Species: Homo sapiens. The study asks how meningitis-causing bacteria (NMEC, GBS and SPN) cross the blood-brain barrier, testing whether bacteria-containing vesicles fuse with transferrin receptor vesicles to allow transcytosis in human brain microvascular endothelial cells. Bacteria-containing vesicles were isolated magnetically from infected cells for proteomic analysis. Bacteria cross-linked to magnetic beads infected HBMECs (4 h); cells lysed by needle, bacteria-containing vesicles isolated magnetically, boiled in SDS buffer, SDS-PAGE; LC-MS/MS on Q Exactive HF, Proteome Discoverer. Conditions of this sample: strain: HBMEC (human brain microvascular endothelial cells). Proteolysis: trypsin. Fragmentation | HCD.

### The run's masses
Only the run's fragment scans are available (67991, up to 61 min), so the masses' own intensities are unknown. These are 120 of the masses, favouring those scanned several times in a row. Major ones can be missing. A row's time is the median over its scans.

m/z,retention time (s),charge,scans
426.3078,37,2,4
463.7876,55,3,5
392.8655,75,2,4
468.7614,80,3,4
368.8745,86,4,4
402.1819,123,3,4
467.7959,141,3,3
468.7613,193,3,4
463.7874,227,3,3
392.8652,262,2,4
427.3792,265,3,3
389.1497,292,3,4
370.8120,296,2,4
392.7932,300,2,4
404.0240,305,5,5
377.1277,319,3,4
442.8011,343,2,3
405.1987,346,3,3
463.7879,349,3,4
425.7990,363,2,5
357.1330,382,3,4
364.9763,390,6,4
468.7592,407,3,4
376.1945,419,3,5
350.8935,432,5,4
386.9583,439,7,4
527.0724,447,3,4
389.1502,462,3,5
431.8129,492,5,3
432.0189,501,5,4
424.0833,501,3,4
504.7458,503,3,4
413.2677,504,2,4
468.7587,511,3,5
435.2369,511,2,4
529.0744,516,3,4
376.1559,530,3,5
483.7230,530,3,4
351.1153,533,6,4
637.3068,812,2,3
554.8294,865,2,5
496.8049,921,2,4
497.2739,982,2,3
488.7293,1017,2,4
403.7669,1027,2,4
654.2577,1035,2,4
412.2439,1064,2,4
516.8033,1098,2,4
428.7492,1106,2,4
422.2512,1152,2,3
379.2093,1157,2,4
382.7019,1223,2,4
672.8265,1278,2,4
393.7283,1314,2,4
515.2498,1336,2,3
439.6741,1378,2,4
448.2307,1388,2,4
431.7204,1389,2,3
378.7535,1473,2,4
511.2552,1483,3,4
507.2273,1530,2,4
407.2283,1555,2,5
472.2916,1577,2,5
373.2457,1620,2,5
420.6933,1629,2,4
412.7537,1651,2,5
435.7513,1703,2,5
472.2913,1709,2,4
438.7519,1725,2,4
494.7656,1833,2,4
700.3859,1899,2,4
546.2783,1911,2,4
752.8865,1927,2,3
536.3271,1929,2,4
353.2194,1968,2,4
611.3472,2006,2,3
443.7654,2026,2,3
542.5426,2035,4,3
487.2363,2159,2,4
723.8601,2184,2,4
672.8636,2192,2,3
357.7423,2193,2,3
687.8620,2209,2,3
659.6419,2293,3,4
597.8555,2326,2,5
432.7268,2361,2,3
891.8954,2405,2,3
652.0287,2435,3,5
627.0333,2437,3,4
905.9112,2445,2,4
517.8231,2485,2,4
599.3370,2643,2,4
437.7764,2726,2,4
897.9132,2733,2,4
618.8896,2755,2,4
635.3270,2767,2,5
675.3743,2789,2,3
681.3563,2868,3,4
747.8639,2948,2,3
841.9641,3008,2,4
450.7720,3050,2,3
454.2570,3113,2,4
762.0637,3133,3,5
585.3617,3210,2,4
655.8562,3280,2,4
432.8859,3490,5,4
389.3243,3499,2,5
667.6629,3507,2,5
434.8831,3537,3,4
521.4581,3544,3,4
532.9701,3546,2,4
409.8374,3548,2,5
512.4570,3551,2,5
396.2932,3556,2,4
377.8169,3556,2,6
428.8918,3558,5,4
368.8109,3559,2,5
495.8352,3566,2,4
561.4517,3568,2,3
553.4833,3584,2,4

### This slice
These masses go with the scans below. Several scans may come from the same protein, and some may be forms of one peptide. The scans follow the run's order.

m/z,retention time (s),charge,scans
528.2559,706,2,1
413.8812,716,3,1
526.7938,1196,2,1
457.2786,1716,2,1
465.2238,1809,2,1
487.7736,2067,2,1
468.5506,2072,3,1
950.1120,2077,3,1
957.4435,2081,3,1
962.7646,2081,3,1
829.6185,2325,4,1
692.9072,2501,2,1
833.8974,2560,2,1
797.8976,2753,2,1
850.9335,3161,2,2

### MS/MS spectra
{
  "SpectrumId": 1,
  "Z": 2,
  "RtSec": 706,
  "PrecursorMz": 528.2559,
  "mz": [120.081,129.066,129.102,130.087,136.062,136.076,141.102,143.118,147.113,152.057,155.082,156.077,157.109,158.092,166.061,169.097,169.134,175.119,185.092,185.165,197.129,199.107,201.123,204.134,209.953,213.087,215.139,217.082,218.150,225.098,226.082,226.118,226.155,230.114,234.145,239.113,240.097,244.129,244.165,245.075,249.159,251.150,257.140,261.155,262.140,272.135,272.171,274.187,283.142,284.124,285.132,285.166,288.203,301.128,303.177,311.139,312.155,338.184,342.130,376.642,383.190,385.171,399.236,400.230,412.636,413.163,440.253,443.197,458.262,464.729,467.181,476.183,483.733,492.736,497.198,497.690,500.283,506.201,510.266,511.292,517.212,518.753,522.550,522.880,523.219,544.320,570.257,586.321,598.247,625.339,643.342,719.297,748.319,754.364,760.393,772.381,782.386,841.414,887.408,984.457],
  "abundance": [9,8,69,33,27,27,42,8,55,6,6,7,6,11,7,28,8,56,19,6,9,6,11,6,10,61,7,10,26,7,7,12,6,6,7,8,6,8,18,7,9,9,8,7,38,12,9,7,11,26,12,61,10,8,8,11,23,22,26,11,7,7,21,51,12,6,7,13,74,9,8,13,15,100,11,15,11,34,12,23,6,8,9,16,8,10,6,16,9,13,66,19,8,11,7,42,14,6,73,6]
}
Top hit: APDEGGAPVDK (0.99)
Fragment matches: 147.11 -> y1, 262.14 -> y2, 458.26 -> y4, 586.32 -> y6, 643.34 -> y7, 772.38 -> y8, 887.41 -> y9, 984.46 -> y10, 492.74 -> y10(2+), 169.10 -> b2, 284.12 -> b3, 413.16 -> b4, 598.25 -> b7, 129.10 -> y1-H2O, 130.09 -> y1-NH3, 244.13 -> y2-H2O, 440.25 -> y4-H2O, 511.29 -> y5-H2O, 754.36 -> y8-H2O, 483.73 -> y10-H2O(2+), 141.10 -> a2, 385.17 -> a4, 226.12 -> int. GAP, 283.14 -> int. GGAP, 312.16 -> int. PVD, 342.13 -> int. PDE, 383.19 -> int. APVD

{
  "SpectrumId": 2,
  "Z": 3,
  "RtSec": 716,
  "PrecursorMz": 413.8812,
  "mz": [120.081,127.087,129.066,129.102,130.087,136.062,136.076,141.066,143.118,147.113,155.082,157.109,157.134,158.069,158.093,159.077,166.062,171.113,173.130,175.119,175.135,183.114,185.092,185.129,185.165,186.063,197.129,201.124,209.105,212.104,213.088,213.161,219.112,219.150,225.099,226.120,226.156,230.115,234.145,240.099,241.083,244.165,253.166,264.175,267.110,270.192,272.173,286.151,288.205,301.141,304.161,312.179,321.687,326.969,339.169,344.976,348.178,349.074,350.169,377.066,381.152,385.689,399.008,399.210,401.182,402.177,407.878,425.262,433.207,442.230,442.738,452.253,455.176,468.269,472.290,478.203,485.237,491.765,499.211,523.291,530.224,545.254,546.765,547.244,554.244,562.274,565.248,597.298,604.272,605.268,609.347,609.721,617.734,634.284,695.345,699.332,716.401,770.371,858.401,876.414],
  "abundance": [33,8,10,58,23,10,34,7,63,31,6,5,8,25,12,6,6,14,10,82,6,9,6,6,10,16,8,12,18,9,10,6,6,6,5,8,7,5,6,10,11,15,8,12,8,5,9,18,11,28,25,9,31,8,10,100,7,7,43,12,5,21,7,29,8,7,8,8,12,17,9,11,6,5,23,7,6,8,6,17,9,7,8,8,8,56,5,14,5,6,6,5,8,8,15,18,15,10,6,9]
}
Top hit: QEVLAHYSHR (0.99)
Fragment matches: 175.12 -> y1, 312.18 -> y2, 399.21 -> y3, 562.27 -> y4, 699.33 -> y5, 350.17 -> y5(2+), 770.37 -> y6, 385.69 -> y6(2+), 442.23 -> y7(2+), 491.77 -> y8(2+), 157.11 -> y1-H2O, 158.09 -> y1-NH3, 240.10 -> b2-H2O, 241.08 -> b2-NH3, 339.17 -> b3-H2O, 452.25 -> b4-H2O, 523.29 -> b5-H2O, 230.12 -> a2, 407.88 -> prec-H2O(3+), 136.08 -> imm. Y

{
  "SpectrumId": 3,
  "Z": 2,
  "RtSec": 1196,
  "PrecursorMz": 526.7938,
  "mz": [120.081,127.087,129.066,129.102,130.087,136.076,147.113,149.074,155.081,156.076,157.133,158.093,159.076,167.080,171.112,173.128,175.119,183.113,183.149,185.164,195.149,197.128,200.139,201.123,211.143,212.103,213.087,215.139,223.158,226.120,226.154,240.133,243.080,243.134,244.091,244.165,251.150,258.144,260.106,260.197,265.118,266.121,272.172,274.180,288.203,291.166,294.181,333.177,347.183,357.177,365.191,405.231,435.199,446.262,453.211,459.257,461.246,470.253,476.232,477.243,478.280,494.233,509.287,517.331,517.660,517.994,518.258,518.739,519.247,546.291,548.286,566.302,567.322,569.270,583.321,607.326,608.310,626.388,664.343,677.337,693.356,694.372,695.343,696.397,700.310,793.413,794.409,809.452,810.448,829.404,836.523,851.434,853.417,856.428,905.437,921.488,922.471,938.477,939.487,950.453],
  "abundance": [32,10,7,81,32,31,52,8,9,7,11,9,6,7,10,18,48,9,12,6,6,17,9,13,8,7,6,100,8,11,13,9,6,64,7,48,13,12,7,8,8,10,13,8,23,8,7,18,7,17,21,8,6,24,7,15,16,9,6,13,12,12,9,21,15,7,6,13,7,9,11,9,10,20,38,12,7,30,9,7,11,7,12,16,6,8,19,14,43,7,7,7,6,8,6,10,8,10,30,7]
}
Top hit: IENIHIGEK (0.99)
Fragment matches: 147.11 -> y1, 333.18 -> y3, 446.26 -> y4, 583.32 -> y5, 696.40 -> y6, 810.45 -> y7, 939.49 -> y8, 243.13 -> b2, 357.18 -> b3, 607.33 -> b5, 129.10 -> y1-H2O, 130.09 -> y1-NH3, 258.14 -> y2-H2O, 793.41 -> y7-NH3, 921.49 -> y8-H2O, 922.47 -> y8-NH3, 461.25 -> y8-H2O(2+), 215.14 -> a2, 365.19 -> int. NIH, 478.28 -> int. NIHI, 494.23 -> int. ENIH

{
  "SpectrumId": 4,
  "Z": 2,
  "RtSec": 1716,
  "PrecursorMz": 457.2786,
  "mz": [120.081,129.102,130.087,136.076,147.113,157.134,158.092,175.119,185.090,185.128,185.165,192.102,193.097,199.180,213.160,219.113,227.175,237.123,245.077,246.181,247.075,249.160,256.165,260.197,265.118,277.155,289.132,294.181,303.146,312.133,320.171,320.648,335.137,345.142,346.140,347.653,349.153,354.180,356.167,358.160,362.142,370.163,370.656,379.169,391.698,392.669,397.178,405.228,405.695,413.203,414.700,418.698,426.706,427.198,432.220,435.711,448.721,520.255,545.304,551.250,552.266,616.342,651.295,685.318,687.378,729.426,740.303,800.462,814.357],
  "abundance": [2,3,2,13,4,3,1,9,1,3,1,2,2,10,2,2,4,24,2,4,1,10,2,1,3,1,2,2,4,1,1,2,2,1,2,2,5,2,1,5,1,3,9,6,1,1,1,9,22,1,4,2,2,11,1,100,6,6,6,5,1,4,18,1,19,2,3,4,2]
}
Top hit: LALALQER (0.90)
Fragment matches: 175.12 -> y1, 432.22 -> y3, 545.30 -> y4, 616.34 -> y5, 729.43 -> y6, 800.46 -> y7, 185.13 -> b2, 158.09 -> y1-NH3, 157.13 -> a2
Apparently also in the isolation window: TYMDVMR (2+), giving 265.12 -> b2, 405.23 -> y3, 520.26 -> y4, 651.30 -> y5, 814.36 -> y6

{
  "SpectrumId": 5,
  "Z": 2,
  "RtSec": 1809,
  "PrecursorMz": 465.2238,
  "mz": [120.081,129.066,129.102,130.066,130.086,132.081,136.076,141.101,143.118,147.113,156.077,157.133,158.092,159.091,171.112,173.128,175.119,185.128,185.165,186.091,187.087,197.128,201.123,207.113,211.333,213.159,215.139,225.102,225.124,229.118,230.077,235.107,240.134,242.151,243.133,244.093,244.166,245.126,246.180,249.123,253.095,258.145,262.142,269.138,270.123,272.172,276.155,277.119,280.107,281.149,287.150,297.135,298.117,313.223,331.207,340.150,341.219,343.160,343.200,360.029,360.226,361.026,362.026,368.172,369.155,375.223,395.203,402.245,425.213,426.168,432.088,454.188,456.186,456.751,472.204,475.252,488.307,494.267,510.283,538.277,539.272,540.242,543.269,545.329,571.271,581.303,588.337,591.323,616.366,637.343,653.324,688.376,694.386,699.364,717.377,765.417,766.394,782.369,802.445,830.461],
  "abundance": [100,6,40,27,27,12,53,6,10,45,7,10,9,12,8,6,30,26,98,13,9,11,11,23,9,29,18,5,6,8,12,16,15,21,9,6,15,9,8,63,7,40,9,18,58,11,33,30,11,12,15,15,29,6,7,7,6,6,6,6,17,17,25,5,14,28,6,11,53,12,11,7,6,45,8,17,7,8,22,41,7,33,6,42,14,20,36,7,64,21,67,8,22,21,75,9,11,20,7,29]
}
Top hit: [-17.0265]-QWQEVEK (0.90)
Fragment matches: 147.11 -> y1, 276.16 -> y2, 375.22 -> y3, 298.12 -> b2, 129.10 -> y1-H2O, 130.09 -> y1-NH3, 258.15 -> y2-H2O, 280.11 -> b2-H2O, 270.12 -> a2, 159.09 -> imm. W
Apparently also in the isolation window: QWAGLVEK (2+), giving 488.31 -> y4, 545.33 -> y5, 616.37 -> y6, 802.45 -> y7

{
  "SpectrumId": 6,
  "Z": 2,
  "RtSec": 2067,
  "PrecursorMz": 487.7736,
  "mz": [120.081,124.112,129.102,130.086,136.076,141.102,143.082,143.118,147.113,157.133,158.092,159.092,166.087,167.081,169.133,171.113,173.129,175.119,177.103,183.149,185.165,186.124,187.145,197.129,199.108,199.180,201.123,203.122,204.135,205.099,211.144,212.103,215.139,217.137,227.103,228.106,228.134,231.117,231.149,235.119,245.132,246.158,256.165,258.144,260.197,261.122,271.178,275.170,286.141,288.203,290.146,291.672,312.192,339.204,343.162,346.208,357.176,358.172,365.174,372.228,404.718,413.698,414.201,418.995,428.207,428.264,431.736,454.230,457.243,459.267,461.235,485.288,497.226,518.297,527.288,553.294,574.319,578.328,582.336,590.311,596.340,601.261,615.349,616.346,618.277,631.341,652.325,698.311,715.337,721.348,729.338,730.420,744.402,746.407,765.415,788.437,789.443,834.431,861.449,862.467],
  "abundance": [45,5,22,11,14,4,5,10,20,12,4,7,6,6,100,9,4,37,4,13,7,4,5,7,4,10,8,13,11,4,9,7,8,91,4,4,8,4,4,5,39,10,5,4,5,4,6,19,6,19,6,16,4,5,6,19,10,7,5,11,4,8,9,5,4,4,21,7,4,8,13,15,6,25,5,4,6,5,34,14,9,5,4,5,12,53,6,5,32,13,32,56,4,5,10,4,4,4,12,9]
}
Top hit: LMVGLDAAGK (0.99)
Fragment matches: 147.11 -> y1, 204.14 -> y2, 275.17 -> y3, 346.21 -> y4, 461.24 -> y5, 574.32 -> y6, 631.34 -> y7, 861.45 -> y9, 245.13 -> b2, 129.10 -> y1-H2O, 130.09 -> y1-NH3, 186.12 -> y2-H2O, 258.14 -> y3-NH3, 217.14 -> a2, 286.14 -> int. GLD, 357.18 -> int. GLDA

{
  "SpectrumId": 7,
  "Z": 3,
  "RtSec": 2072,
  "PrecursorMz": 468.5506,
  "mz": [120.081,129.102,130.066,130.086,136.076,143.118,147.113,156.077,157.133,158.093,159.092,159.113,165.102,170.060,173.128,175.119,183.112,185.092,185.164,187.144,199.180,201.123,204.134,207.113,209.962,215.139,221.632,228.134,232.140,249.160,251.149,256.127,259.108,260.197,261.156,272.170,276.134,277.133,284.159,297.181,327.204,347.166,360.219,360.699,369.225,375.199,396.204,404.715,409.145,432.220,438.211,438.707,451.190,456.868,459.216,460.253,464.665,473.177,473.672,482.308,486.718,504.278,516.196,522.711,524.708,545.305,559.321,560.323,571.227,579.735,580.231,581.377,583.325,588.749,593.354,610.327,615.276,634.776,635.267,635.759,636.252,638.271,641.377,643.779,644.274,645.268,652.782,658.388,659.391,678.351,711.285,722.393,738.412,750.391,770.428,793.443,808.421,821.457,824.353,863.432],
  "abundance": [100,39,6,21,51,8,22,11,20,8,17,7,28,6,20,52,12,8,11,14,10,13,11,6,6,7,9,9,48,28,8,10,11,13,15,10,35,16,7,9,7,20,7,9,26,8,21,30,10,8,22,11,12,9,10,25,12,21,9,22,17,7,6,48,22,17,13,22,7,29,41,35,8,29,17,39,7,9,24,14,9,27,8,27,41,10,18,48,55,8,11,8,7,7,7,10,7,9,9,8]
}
Top hit: VQNMALYADVGGK with a calcium ion in place of two protons (+37.947 Da) (unlocalised) (0.40)
Fragment matches: 147.11 -> y1, 204.13 -> y2, 261.16 -> y3, 360.22 -> y4, 588.75 -> y11(2+), 652.78 -> y12(2+), 228.13 -> b2, 129.10 -> y1-H2O, 130.09 -> y1-NH3, 643.78 -> y12-H2O(2+), 644.27 -> y12-NH3(2+), 136.08 -> imm. Y

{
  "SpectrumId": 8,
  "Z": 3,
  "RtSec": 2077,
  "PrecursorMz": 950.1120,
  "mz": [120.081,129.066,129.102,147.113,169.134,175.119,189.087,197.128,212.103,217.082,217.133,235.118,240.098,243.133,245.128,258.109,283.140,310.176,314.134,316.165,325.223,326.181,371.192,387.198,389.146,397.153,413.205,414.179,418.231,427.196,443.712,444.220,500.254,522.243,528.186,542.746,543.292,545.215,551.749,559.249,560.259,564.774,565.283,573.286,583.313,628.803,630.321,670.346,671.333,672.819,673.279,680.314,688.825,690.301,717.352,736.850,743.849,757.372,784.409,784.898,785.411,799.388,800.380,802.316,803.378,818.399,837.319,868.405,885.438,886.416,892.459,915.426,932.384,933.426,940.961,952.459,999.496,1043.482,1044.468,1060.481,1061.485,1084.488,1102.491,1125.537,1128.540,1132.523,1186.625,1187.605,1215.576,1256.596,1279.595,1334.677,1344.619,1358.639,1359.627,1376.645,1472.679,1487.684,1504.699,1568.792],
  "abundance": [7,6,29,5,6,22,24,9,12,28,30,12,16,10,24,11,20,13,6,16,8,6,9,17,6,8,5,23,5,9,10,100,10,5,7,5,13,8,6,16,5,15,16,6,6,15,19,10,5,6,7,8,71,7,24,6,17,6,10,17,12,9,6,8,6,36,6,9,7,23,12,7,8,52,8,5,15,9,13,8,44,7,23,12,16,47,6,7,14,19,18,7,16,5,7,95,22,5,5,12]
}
Top hit: SEPVKEESSELEQPFAQDTSSVGPDR (0.99)
Fragment matches: 175.12 -> y1, 387.20 -> y3, 444.22 -> y4, 543.29 -> y5, 630.32 -> y6, 717.35 -> y7, 818.40 -> y8, 933.43 -> y9, 1061.49 -> y10, 1132.52 -> y11, 1279.60 -> y12, 1376.65 -> y13, 688.83 -> y13(2+), 1504.70 -> y14, 217.08 -> b2, 314.13 -> b3, 413.21 -> b4, 670.35 -> b6, 799.39 -> b7, 886.42 -> b8, 443.71 -> b8(2+), 1102.49 -> b10, 551.75 -> b10(2+), 1215.58 -> b11, 1344.62 -> b12, 672.82 -> b12(2+), 1472.68 -> b13, 427.20 -> y4-NH3, 1043.48 -> y10-H2O, 1044.47 -> y10-NH3, 522.24 -> y10-H2O(2+), 1358.64 -> y13-H2O, 1359.63 -> y13-NH3, 680.31 -> y13-NH3(2+), 1487.68 -> y14-NH3, 743.85 -> y14-H2O(2+), 868.41 -> b8-H2O, 1084.49 -> b10-H2O, 542.75 -> b10-H2O(2+), 189.09 -> a2, 169.13 -> int. PV-CO, 197.13 -> int. PV, 217.13 -> int. PF-CO, 240.10 -> int. EQ-H2O, 243.13 -> int. EL, 245.13 -> int. PF, 258.11 -> int. EQ, 316.17 -> int. PFA, 325.22 -> int. PVK, 371.19 -> int. LEQ, 559.25 -> int. PFAQD, 583.31 -> int. PVKEE, 120.08 -> imm. F

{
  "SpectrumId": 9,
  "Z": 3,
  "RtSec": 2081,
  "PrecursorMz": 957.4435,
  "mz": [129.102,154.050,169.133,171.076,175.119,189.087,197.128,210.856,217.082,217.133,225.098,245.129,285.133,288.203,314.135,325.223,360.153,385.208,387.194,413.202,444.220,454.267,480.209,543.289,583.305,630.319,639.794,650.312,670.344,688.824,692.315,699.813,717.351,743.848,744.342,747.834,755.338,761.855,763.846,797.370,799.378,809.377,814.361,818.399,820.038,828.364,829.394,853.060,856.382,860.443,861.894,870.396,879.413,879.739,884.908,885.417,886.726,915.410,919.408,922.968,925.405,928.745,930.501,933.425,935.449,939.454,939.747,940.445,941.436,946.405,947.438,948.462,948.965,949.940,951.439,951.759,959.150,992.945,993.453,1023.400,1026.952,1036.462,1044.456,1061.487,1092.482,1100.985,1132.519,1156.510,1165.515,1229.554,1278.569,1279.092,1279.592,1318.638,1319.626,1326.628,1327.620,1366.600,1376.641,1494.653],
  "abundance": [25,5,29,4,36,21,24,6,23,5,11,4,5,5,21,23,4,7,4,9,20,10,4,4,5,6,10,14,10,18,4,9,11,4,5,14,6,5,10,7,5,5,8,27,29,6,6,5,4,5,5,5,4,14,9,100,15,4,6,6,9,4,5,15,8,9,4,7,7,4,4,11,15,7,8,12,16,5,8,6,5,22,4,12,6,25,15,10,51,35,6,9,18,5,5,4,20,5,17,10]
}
Against scan 8, the neutral mass is about 21.99 Da heavier. Shared peaks include scan 8's y7, y8, y9, y10, y11, y12, y13 and y13(2+). Shifted by that mass: that scan's b12 to 1366.60, b13 to 1494.65.
Top hit: SEPVKEESSELEQPFAQDTSSVGPDR and a sodium ion in place of a proton (+21.982 Da), position not fixed by the fragments (0.90)
Fragment matches: 175.12 -> y1, 387.19 -> y3, 444.22 -> y4, 543.29 -> y5, 630.32 -> y6, 717.35 -> y7, 818.40 -> y8, 933.43 -> y9, 1061.49 -> y10, 1132.52 -> y11, 1279.59 -> y12, 1376.64 -> y13, 688.82 -> y13(2+), 828.36 -> y15(2+), 884.91 -> y16(2+), 992.95 -> y18(2+), 1036.46 -> y19(2+), 1100.99 -> y20(2+), 1165.52 -> y21(2+), 1229.55 -> y22(2+), 1279.09 -> y23(2+), 853.06 -> y23(3+), 1327.62 -> y24(2+), 885.42 -> y24(3+), 217.08 -> b2, 314.14 -> b3, 413.20 -> b4, 670.34 -> b6, 799.38 -> b7, 1366.60 -> b12, 1494.65 -> b13, 747.83 -> b13(2+), 1026.95 -> b18(2+), 915.41 -> y9-H2O, 1044.46 -> y10-NH3, 743.85 -> y14-H2O(2+), 744.34 -> y14-NH3(2+), 1092.48 -> y20-NH3(2+), 1156.51 -> y21-H2O(2+), 189.09 -> a2, 385.21 -> a4, 951.44 -> prec-H2O(3+), 951.76 -> prec-NH3(3+), 169.13 -> int. PV-CO, 197.13 -> int. PV, 217.13 -> int. PF-CO, 245.13 -> int. PF, 325.22 -> int. PVK, 454.27 -> int. EPVK, 583.31 -> int. PVKEE, 993.45 -> y18(2+) iso1

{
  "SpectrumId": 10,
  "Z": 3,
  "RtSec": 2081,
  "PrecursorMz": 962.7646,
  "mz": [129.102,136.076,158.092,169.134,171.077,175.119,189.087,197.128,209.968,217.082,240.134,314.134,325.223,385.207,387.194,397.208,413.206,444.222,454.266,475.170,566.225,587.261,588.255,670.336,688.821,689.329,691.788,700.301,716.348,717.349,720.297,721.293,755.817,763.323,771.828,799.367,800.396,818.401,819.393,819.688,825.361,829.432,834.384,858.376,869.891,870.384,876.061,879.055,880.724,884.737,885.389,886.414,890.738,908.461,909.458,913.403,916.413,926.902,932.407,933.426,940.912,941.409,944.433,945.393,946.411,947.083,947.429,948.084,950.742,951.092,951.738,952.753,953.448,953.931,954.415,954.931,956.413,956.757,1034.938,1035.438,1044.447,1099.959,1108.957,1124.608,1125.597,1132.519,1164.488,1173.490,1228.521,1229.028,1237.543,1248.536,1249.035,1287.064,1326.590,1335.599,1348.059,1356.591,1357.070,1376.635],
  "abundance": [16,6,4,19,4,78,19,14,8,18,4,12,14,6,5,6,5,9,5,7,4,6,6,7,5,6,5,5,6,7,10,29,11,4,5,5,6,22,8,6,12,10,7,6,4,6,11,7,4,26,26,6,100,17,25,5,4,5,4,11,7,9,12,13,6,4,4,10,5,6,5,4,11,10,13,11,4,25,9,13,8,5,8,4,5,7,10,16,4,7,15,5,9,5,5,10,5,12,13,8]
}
Against scan 8, this peptide measures about 37.96 Da heavier. Shared peaks include that scan's y3, y4, y7, y8, y9, y11, y13 and y13(2+). Moved by the same mass, divided by the ion's charge: scan 8's b12(2+) to 691.79.
Top hit: SEPVKEESSELEQPFAQDTSSVGPDR plus a potassium ion in place of a proton (+37.956 Da), site not determined (0.90)
Fragment matches: 175.12 -> y1, 387.19 -> y3, 444.22 -> y4, 717.35 -> y7, 818.40 -> y8, 933.43 -> y9, 1132.52 -> y11, 1376.64 -> y13, 688.82 -> y13(2+), 1044.45 -> y19(2+), 1108.96 -> y20(2+), 1173.49 -> y21(2+), 1237.54 -> y22(2+), 1287.06 -> y23(2+), 1335.60 -> y24(2+), 890.74 -> y24(3+), 217.08 -> b2, 314.13 -> b3, 413.21 -> b4, 670.34 -> b6, 799.37 -> b7, 886.41 -> b8, 691.79 -> b12(2+), 755.82 -> b13(2+), 913.40 -> b16(2+), 1034.94 -> b18(2+), 1356.59 -> b25(2+), 158.09 -> y1-NH3, 800.40 -> y8-H2O, 916.41 -> y9-NH3, 1035.44 -> y19-H2O(2+), 1099.96 -> y20-H2O(2+), 1164.49 -> y21-H2O(2+), 1228.52 -> y22-H2O(2+), 1229.03 -> y22-NH3(2+), 1326.59 -> y24-H2O(2+), 956.41 -> b9-NH3, 1348.06 -> b25-NH3(2+), 189.09 -> a2, 385.21 -> a4, 956.76 -> prec-H2O(3+), 325.22 -> int. PVK, 454.27 -> int. EPVK, 689.33 -> y13(2+) iso1

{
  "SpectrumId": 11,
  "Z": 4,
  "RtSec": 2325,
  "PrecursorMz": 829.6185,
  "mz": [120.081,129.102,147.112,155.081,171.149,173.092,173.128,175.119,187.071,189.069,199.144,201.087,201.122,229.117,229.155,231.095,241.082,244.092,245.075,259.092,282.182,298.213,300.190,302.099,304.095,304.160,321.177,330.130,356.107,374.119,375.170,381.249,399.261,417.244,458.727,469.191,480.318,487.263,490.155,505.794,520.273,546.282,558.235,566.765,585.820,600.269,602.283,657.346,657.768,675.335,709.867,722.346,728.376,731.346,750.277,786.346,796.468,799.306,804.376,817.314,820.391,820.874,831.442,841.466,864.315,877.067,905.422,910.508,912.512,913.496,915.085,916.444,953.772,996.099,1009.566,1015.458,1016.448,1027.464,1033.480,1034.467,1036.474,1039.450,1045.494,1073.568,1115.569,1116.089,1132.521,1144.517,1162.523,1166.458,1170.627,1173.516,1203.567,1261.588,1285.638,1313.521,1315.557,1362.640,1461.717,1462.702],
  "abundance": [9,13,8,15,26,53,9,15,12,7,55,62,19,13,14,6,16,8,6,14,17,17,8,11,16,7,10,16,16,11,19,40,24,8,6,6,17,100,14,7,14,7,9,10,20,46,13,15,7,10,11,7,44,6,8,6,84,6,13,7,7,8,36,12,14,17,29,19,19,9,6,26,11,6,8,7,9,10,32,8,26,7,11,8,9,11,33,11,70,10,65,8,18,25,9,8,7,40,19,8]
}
Top hit: AEEEDLFDSAHPEEGDLDLASESTAHAQSSK (0.90)
Fragment matches: 147.11 -> y1, 321.18 -> y3, 520.27 -> y5, 728.38 -> y7, 916.44 -> y9, 458.73 -> y9(2+), 1045.49 -> y10, 1132.52 -> y11, 566.77 -> y11(2+), 1203.57 -> y12, 602.28 -> y12(2+), 1036.47 -> y20(2+), 877.07 -> y25(3+), 201.09 -> b2, 330.13 -> b3, 129.10 -> y1-H2O, 173.09 -> a2, 302.10 -> int. EGD, 356.11 -> int. EED-H2O, 374.12 -> int. EED, 120.08 -> imm. F

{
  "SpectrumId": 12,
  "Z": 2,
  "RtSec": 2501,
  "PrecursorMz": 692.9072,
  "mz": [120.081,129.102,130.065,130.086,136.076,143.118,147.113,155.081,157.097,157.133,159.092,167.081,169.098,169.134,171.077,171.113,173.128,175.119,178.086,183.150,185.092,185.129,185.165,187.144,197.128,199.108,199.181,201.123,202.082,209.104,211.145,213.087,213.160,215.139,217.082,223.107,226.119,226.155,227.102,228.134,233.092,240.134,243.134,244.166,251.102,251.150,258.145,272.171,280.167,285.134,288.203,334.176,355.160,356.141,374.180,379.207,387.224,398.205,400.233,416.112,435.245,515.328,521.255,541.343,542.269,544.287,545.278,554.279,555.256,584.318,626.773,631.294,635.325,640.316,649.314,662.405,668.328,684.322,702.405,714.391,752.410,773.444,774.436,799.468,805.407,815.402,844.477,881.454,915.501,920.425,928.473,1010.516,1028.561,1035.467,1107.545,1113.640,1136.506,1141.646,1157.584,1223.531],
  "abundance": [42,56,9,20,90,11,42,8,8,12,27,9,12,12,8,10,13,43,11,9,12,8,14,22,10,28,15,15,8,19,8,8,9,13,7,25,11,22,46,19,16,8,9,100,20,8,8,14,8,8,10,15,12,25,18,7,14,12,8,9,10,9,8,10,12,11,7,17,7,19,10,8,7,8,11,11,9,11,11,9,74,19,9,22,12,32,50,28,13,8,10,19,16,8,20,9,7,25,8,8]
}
Top hit: [+28.0313]-KMFPGLAAPSLPK (0.55); alternatively K[+28.0313]MFPGLAAPSLPK (0.30)
Too few site-determining ions to place the modification firmly.
Fragment matches (top candidate): 147.11 -> y1, 244.17 -> y2, 541.34 -> y5, 157.13 -> b1, 435.25 -> b3, 702.41 -> b6, 773.44 -> b7, 387.22 -> b7(2+), 844.48 -> b8, 1028.56 -> b10, 1141.65 -> b11, 129.10 -> y1-H2O, 130.09 -> y1-NH3, 226.16 -> y2-H2O, 240.13 -> int. AAP, 120.08 -> imm. F

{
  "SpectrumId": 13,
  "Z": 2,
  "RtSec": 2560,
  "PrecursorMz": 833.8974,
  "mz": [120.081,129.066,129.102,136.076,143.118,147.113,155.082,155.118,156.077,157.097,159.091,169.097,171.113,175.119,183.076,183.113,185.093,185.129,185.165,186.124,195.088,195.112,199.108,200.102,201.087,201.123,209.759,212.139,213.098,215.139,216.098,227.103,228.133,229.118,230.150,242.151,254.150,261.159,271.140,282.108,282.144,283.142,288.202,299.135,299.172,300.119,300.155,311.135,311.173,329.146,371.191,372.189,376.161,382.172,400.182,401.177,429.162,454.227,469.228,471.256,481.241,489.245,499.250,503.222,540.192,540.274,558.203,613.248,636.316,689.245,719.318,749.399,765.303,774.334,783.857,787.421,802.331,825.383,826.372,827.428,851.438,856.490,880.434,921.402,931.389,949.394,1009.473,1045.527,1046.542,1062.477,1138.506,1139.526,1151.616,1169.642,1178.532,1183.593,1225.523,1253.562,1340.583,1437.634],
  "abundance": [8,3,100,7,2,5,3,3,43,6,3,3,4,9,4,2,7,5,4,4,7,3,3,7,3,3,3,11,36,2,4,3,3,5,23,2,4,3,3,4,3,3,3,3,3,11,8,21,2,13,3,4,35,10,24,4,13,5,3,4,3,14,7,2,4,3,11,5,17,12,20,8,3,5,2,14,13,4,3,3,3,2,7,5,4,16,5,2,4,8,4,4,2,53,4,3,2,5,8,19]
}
Top hit: TKPSDEEMLFIYGH (0.99)
Fragment matches: 156.08 -> y1, 213.10 -> y2, 376.16 -> y3, 489.25 -> y4, 636.32 -> y5, 749.40 -> y6, 880.43 -> y7, 1009.47 -> y8, 1138.51 -> y9, 1253.56 -> y10, 1340.58 -> y11, 1437.63 -> y12, 719.32 -> y12(2+), 230.15 -> b2, 1178.53 -> b10, 195.09 -> y2-H2O, 212.14 -> b2-H2O, 825.38 -> prec-NH3(2+), 282.11 -> int. PSD-H2O, 300.12 -> int. PSD, 429.16 -> int. PSDE, 481.24 -> int. FIYG, 558.20 -> int. PSDEE, 689.25 -> int. PSDEEM, 120.08 -> imm. F, 136.08 -> imm. Y

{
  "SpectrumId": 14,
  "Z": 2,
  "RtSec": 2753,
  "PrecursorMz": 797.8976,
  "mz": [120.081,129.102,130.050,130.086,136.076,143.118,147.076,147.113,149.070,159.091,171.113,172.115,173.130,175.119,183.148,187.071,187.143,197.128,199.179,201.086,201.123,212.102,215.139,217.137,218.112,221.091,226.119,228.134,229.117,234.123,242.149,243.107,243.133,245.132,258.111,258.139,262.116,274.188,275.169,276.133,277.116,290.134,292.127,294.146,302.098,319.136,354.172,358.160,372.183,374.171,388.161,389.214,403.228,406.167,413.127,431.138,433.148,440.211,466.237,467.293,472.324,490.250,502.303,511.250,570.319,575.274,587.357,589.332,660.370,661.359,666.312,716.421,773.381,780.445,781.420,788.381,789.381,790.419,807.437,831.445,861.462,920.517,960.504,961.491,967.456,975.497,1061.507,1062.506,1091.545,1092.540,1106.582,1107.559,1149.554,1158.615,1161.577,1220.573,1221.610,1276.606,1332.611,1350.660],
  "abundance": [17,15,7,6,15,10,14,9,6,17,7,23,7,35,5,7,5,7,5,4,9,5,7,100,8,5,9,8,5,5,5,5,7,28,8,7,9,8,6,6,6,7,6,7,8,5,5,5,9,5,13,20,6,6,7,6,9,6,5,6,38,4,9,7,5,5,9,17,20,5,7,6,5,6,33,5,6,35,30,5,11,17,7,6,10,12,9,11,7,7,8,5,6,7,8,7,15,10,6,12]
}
Top hit: MIEDGEIFASINQK (0.99)
Fragment matches: 147.11 -> y1, 275.17 -> y2, 389.21 -> y3, 502.30 -> y4, 589.33 -> y5, 660.37 -> y6, 807.44 -> y7, 920.52 -> y8, 1106.58 -> y10, 1221.61 -> y11, 1350.66 -> y12, 245.13 -> b2, 374.17 -> b3, 129.10 -> y1-H2O, 130.09 -> y1-NH3, 372.18 -> y3-NH3, 790.42 -> y7-NH3, 217.14 -> a2, 789.38 -> prec-NH3(2+), 302.10 -> int. EDG, 358.16 -> int. IED, 431.14 -> int. EDGE, 120.08 -> imm. F

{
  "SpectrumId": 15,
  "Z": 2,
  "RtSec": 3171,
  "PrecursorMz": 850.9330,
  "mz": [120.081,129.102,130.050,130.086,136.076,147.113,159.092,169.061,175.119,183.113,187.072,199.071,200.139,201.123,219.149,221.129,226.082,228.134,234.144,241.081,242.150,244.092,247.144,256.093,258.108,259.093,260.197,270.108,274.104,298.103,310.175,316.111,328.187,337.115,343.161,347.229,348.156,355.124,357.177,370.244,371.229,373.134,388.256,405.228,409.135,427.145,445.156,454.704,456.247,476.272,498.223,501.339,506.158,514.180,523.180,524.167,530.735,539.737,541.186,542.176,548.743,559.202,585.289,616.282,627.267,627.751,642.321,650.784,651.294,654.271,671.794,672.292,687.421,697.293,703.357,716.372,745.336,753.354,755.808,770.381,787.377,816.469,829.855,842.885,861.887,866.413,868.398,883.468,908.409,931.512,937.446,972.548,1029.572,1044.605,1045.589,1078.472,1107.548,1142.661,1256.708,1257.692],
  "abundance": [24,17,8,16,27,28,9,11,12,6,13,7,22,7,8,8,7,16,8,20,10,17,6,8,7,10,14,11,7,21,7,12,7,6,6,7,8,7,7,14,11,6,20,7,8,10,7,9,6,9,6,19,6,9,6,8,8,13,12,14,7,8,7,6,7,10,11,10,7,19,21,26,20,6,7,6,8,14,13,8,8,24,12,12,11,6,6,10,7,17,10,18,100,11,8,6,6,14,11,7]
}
Top hit: EGEENIGGVEWLQIK (0.99)
Fragment matches: 147.11 -> y1, 260.20 -> y2, 388.26 -> y3, 501.34 -> y4, 687.42 -> y5, 816.47 -> y6, 972.55 -> y8, 1029.57 -> y9, 1142.66 -> y10, 1256.71 -> y11, 187.07 -> b2, 316.11 -> b3, 445.16 -> b4, 559.20 -> b5, 672.29 -> b6, 129.10 -> y1-H2O, 130.09 -> y1-NH3, 370.24 -> y3-H2O, 371.23 -> y3-NH3, 169.06 -> b2-H2O, 298.10 -> b3-H2O, 427.15 -> b4-H2O, 541.19 -> b5-H2O, 542.18 -> b5-NH3, 654.27 -> b6-H2O, 228.13 -> int. IGG, 343.16 -> int. GGVE, 355.12 -> int. EEN-H2O, 357.18 -> int. ENI, 373.13 -> int. EEN, 159.09 -> imm. W

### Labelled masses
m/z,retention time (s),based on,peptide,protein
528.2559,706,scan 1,APDEGGAPVDK,WDR81
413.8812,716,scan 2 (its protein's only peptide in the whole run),QEVLAHYSHR,LIX1L (rests on one peptide)
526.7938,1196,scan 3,IENIHIGEK,AP3B1
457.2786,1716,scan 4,LALALQER,-
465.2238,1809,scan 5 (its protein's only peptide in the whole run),[-17.0265]-QWQEVEK,CAMSAP3 (rests on one peptide)
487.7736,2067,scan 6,LMVGLDAAGK,ARF5 (or a close relative)
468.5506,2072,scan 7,"VQNMALYADVGGK and a calcium ion in place of two protons (+37.947 Da), position not fixed by the fragments (only a guess)","SSR4, if the peptide is right"
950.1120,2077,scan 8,SEPVKEESSELEQPFAQDTSSVGPDR,SAFB2 (or a close relative)
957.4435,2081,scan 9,SEPVKEESSELEQPFAQDTSSVGPDR with a sodium ion in place of a proton (+21.982 Da); the site is not settled,SAFB2 (or a close relative)
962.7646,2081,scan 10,"SEPVKEESSELEQPFAQDTSSVGPDR and a potassium ion in place of a proton (+37.956 Da), position not fixed by the fragments",SAFB2 (or a close relative)
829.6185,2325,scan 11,AEEEDLFDSAHPEEGDLDLASESTAHAQSSK,SAFB2 (or a close relative)
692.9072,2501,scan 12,[+28.0313]-KMFPGLAAPSLPK (site uncertain),WIZ (or a close relative)
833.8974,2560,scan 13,TKPSDEEMLFIYGH,DBI
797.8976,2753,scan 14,MIEDGEIFASINQK,COPS3
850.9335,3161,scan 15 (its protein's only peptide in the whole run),EGEENIGGVEWLQIK,GTF3C6 (rests on one peptide)

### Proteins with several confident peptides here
- Scans 8, 9, 10 and 11: 2 peptides of Scaffold attachment factor B2 (SAFB2, Q14151). These scans cover residues 226-251 and 254-284 of its 953 residues. Each could also come from a close relative.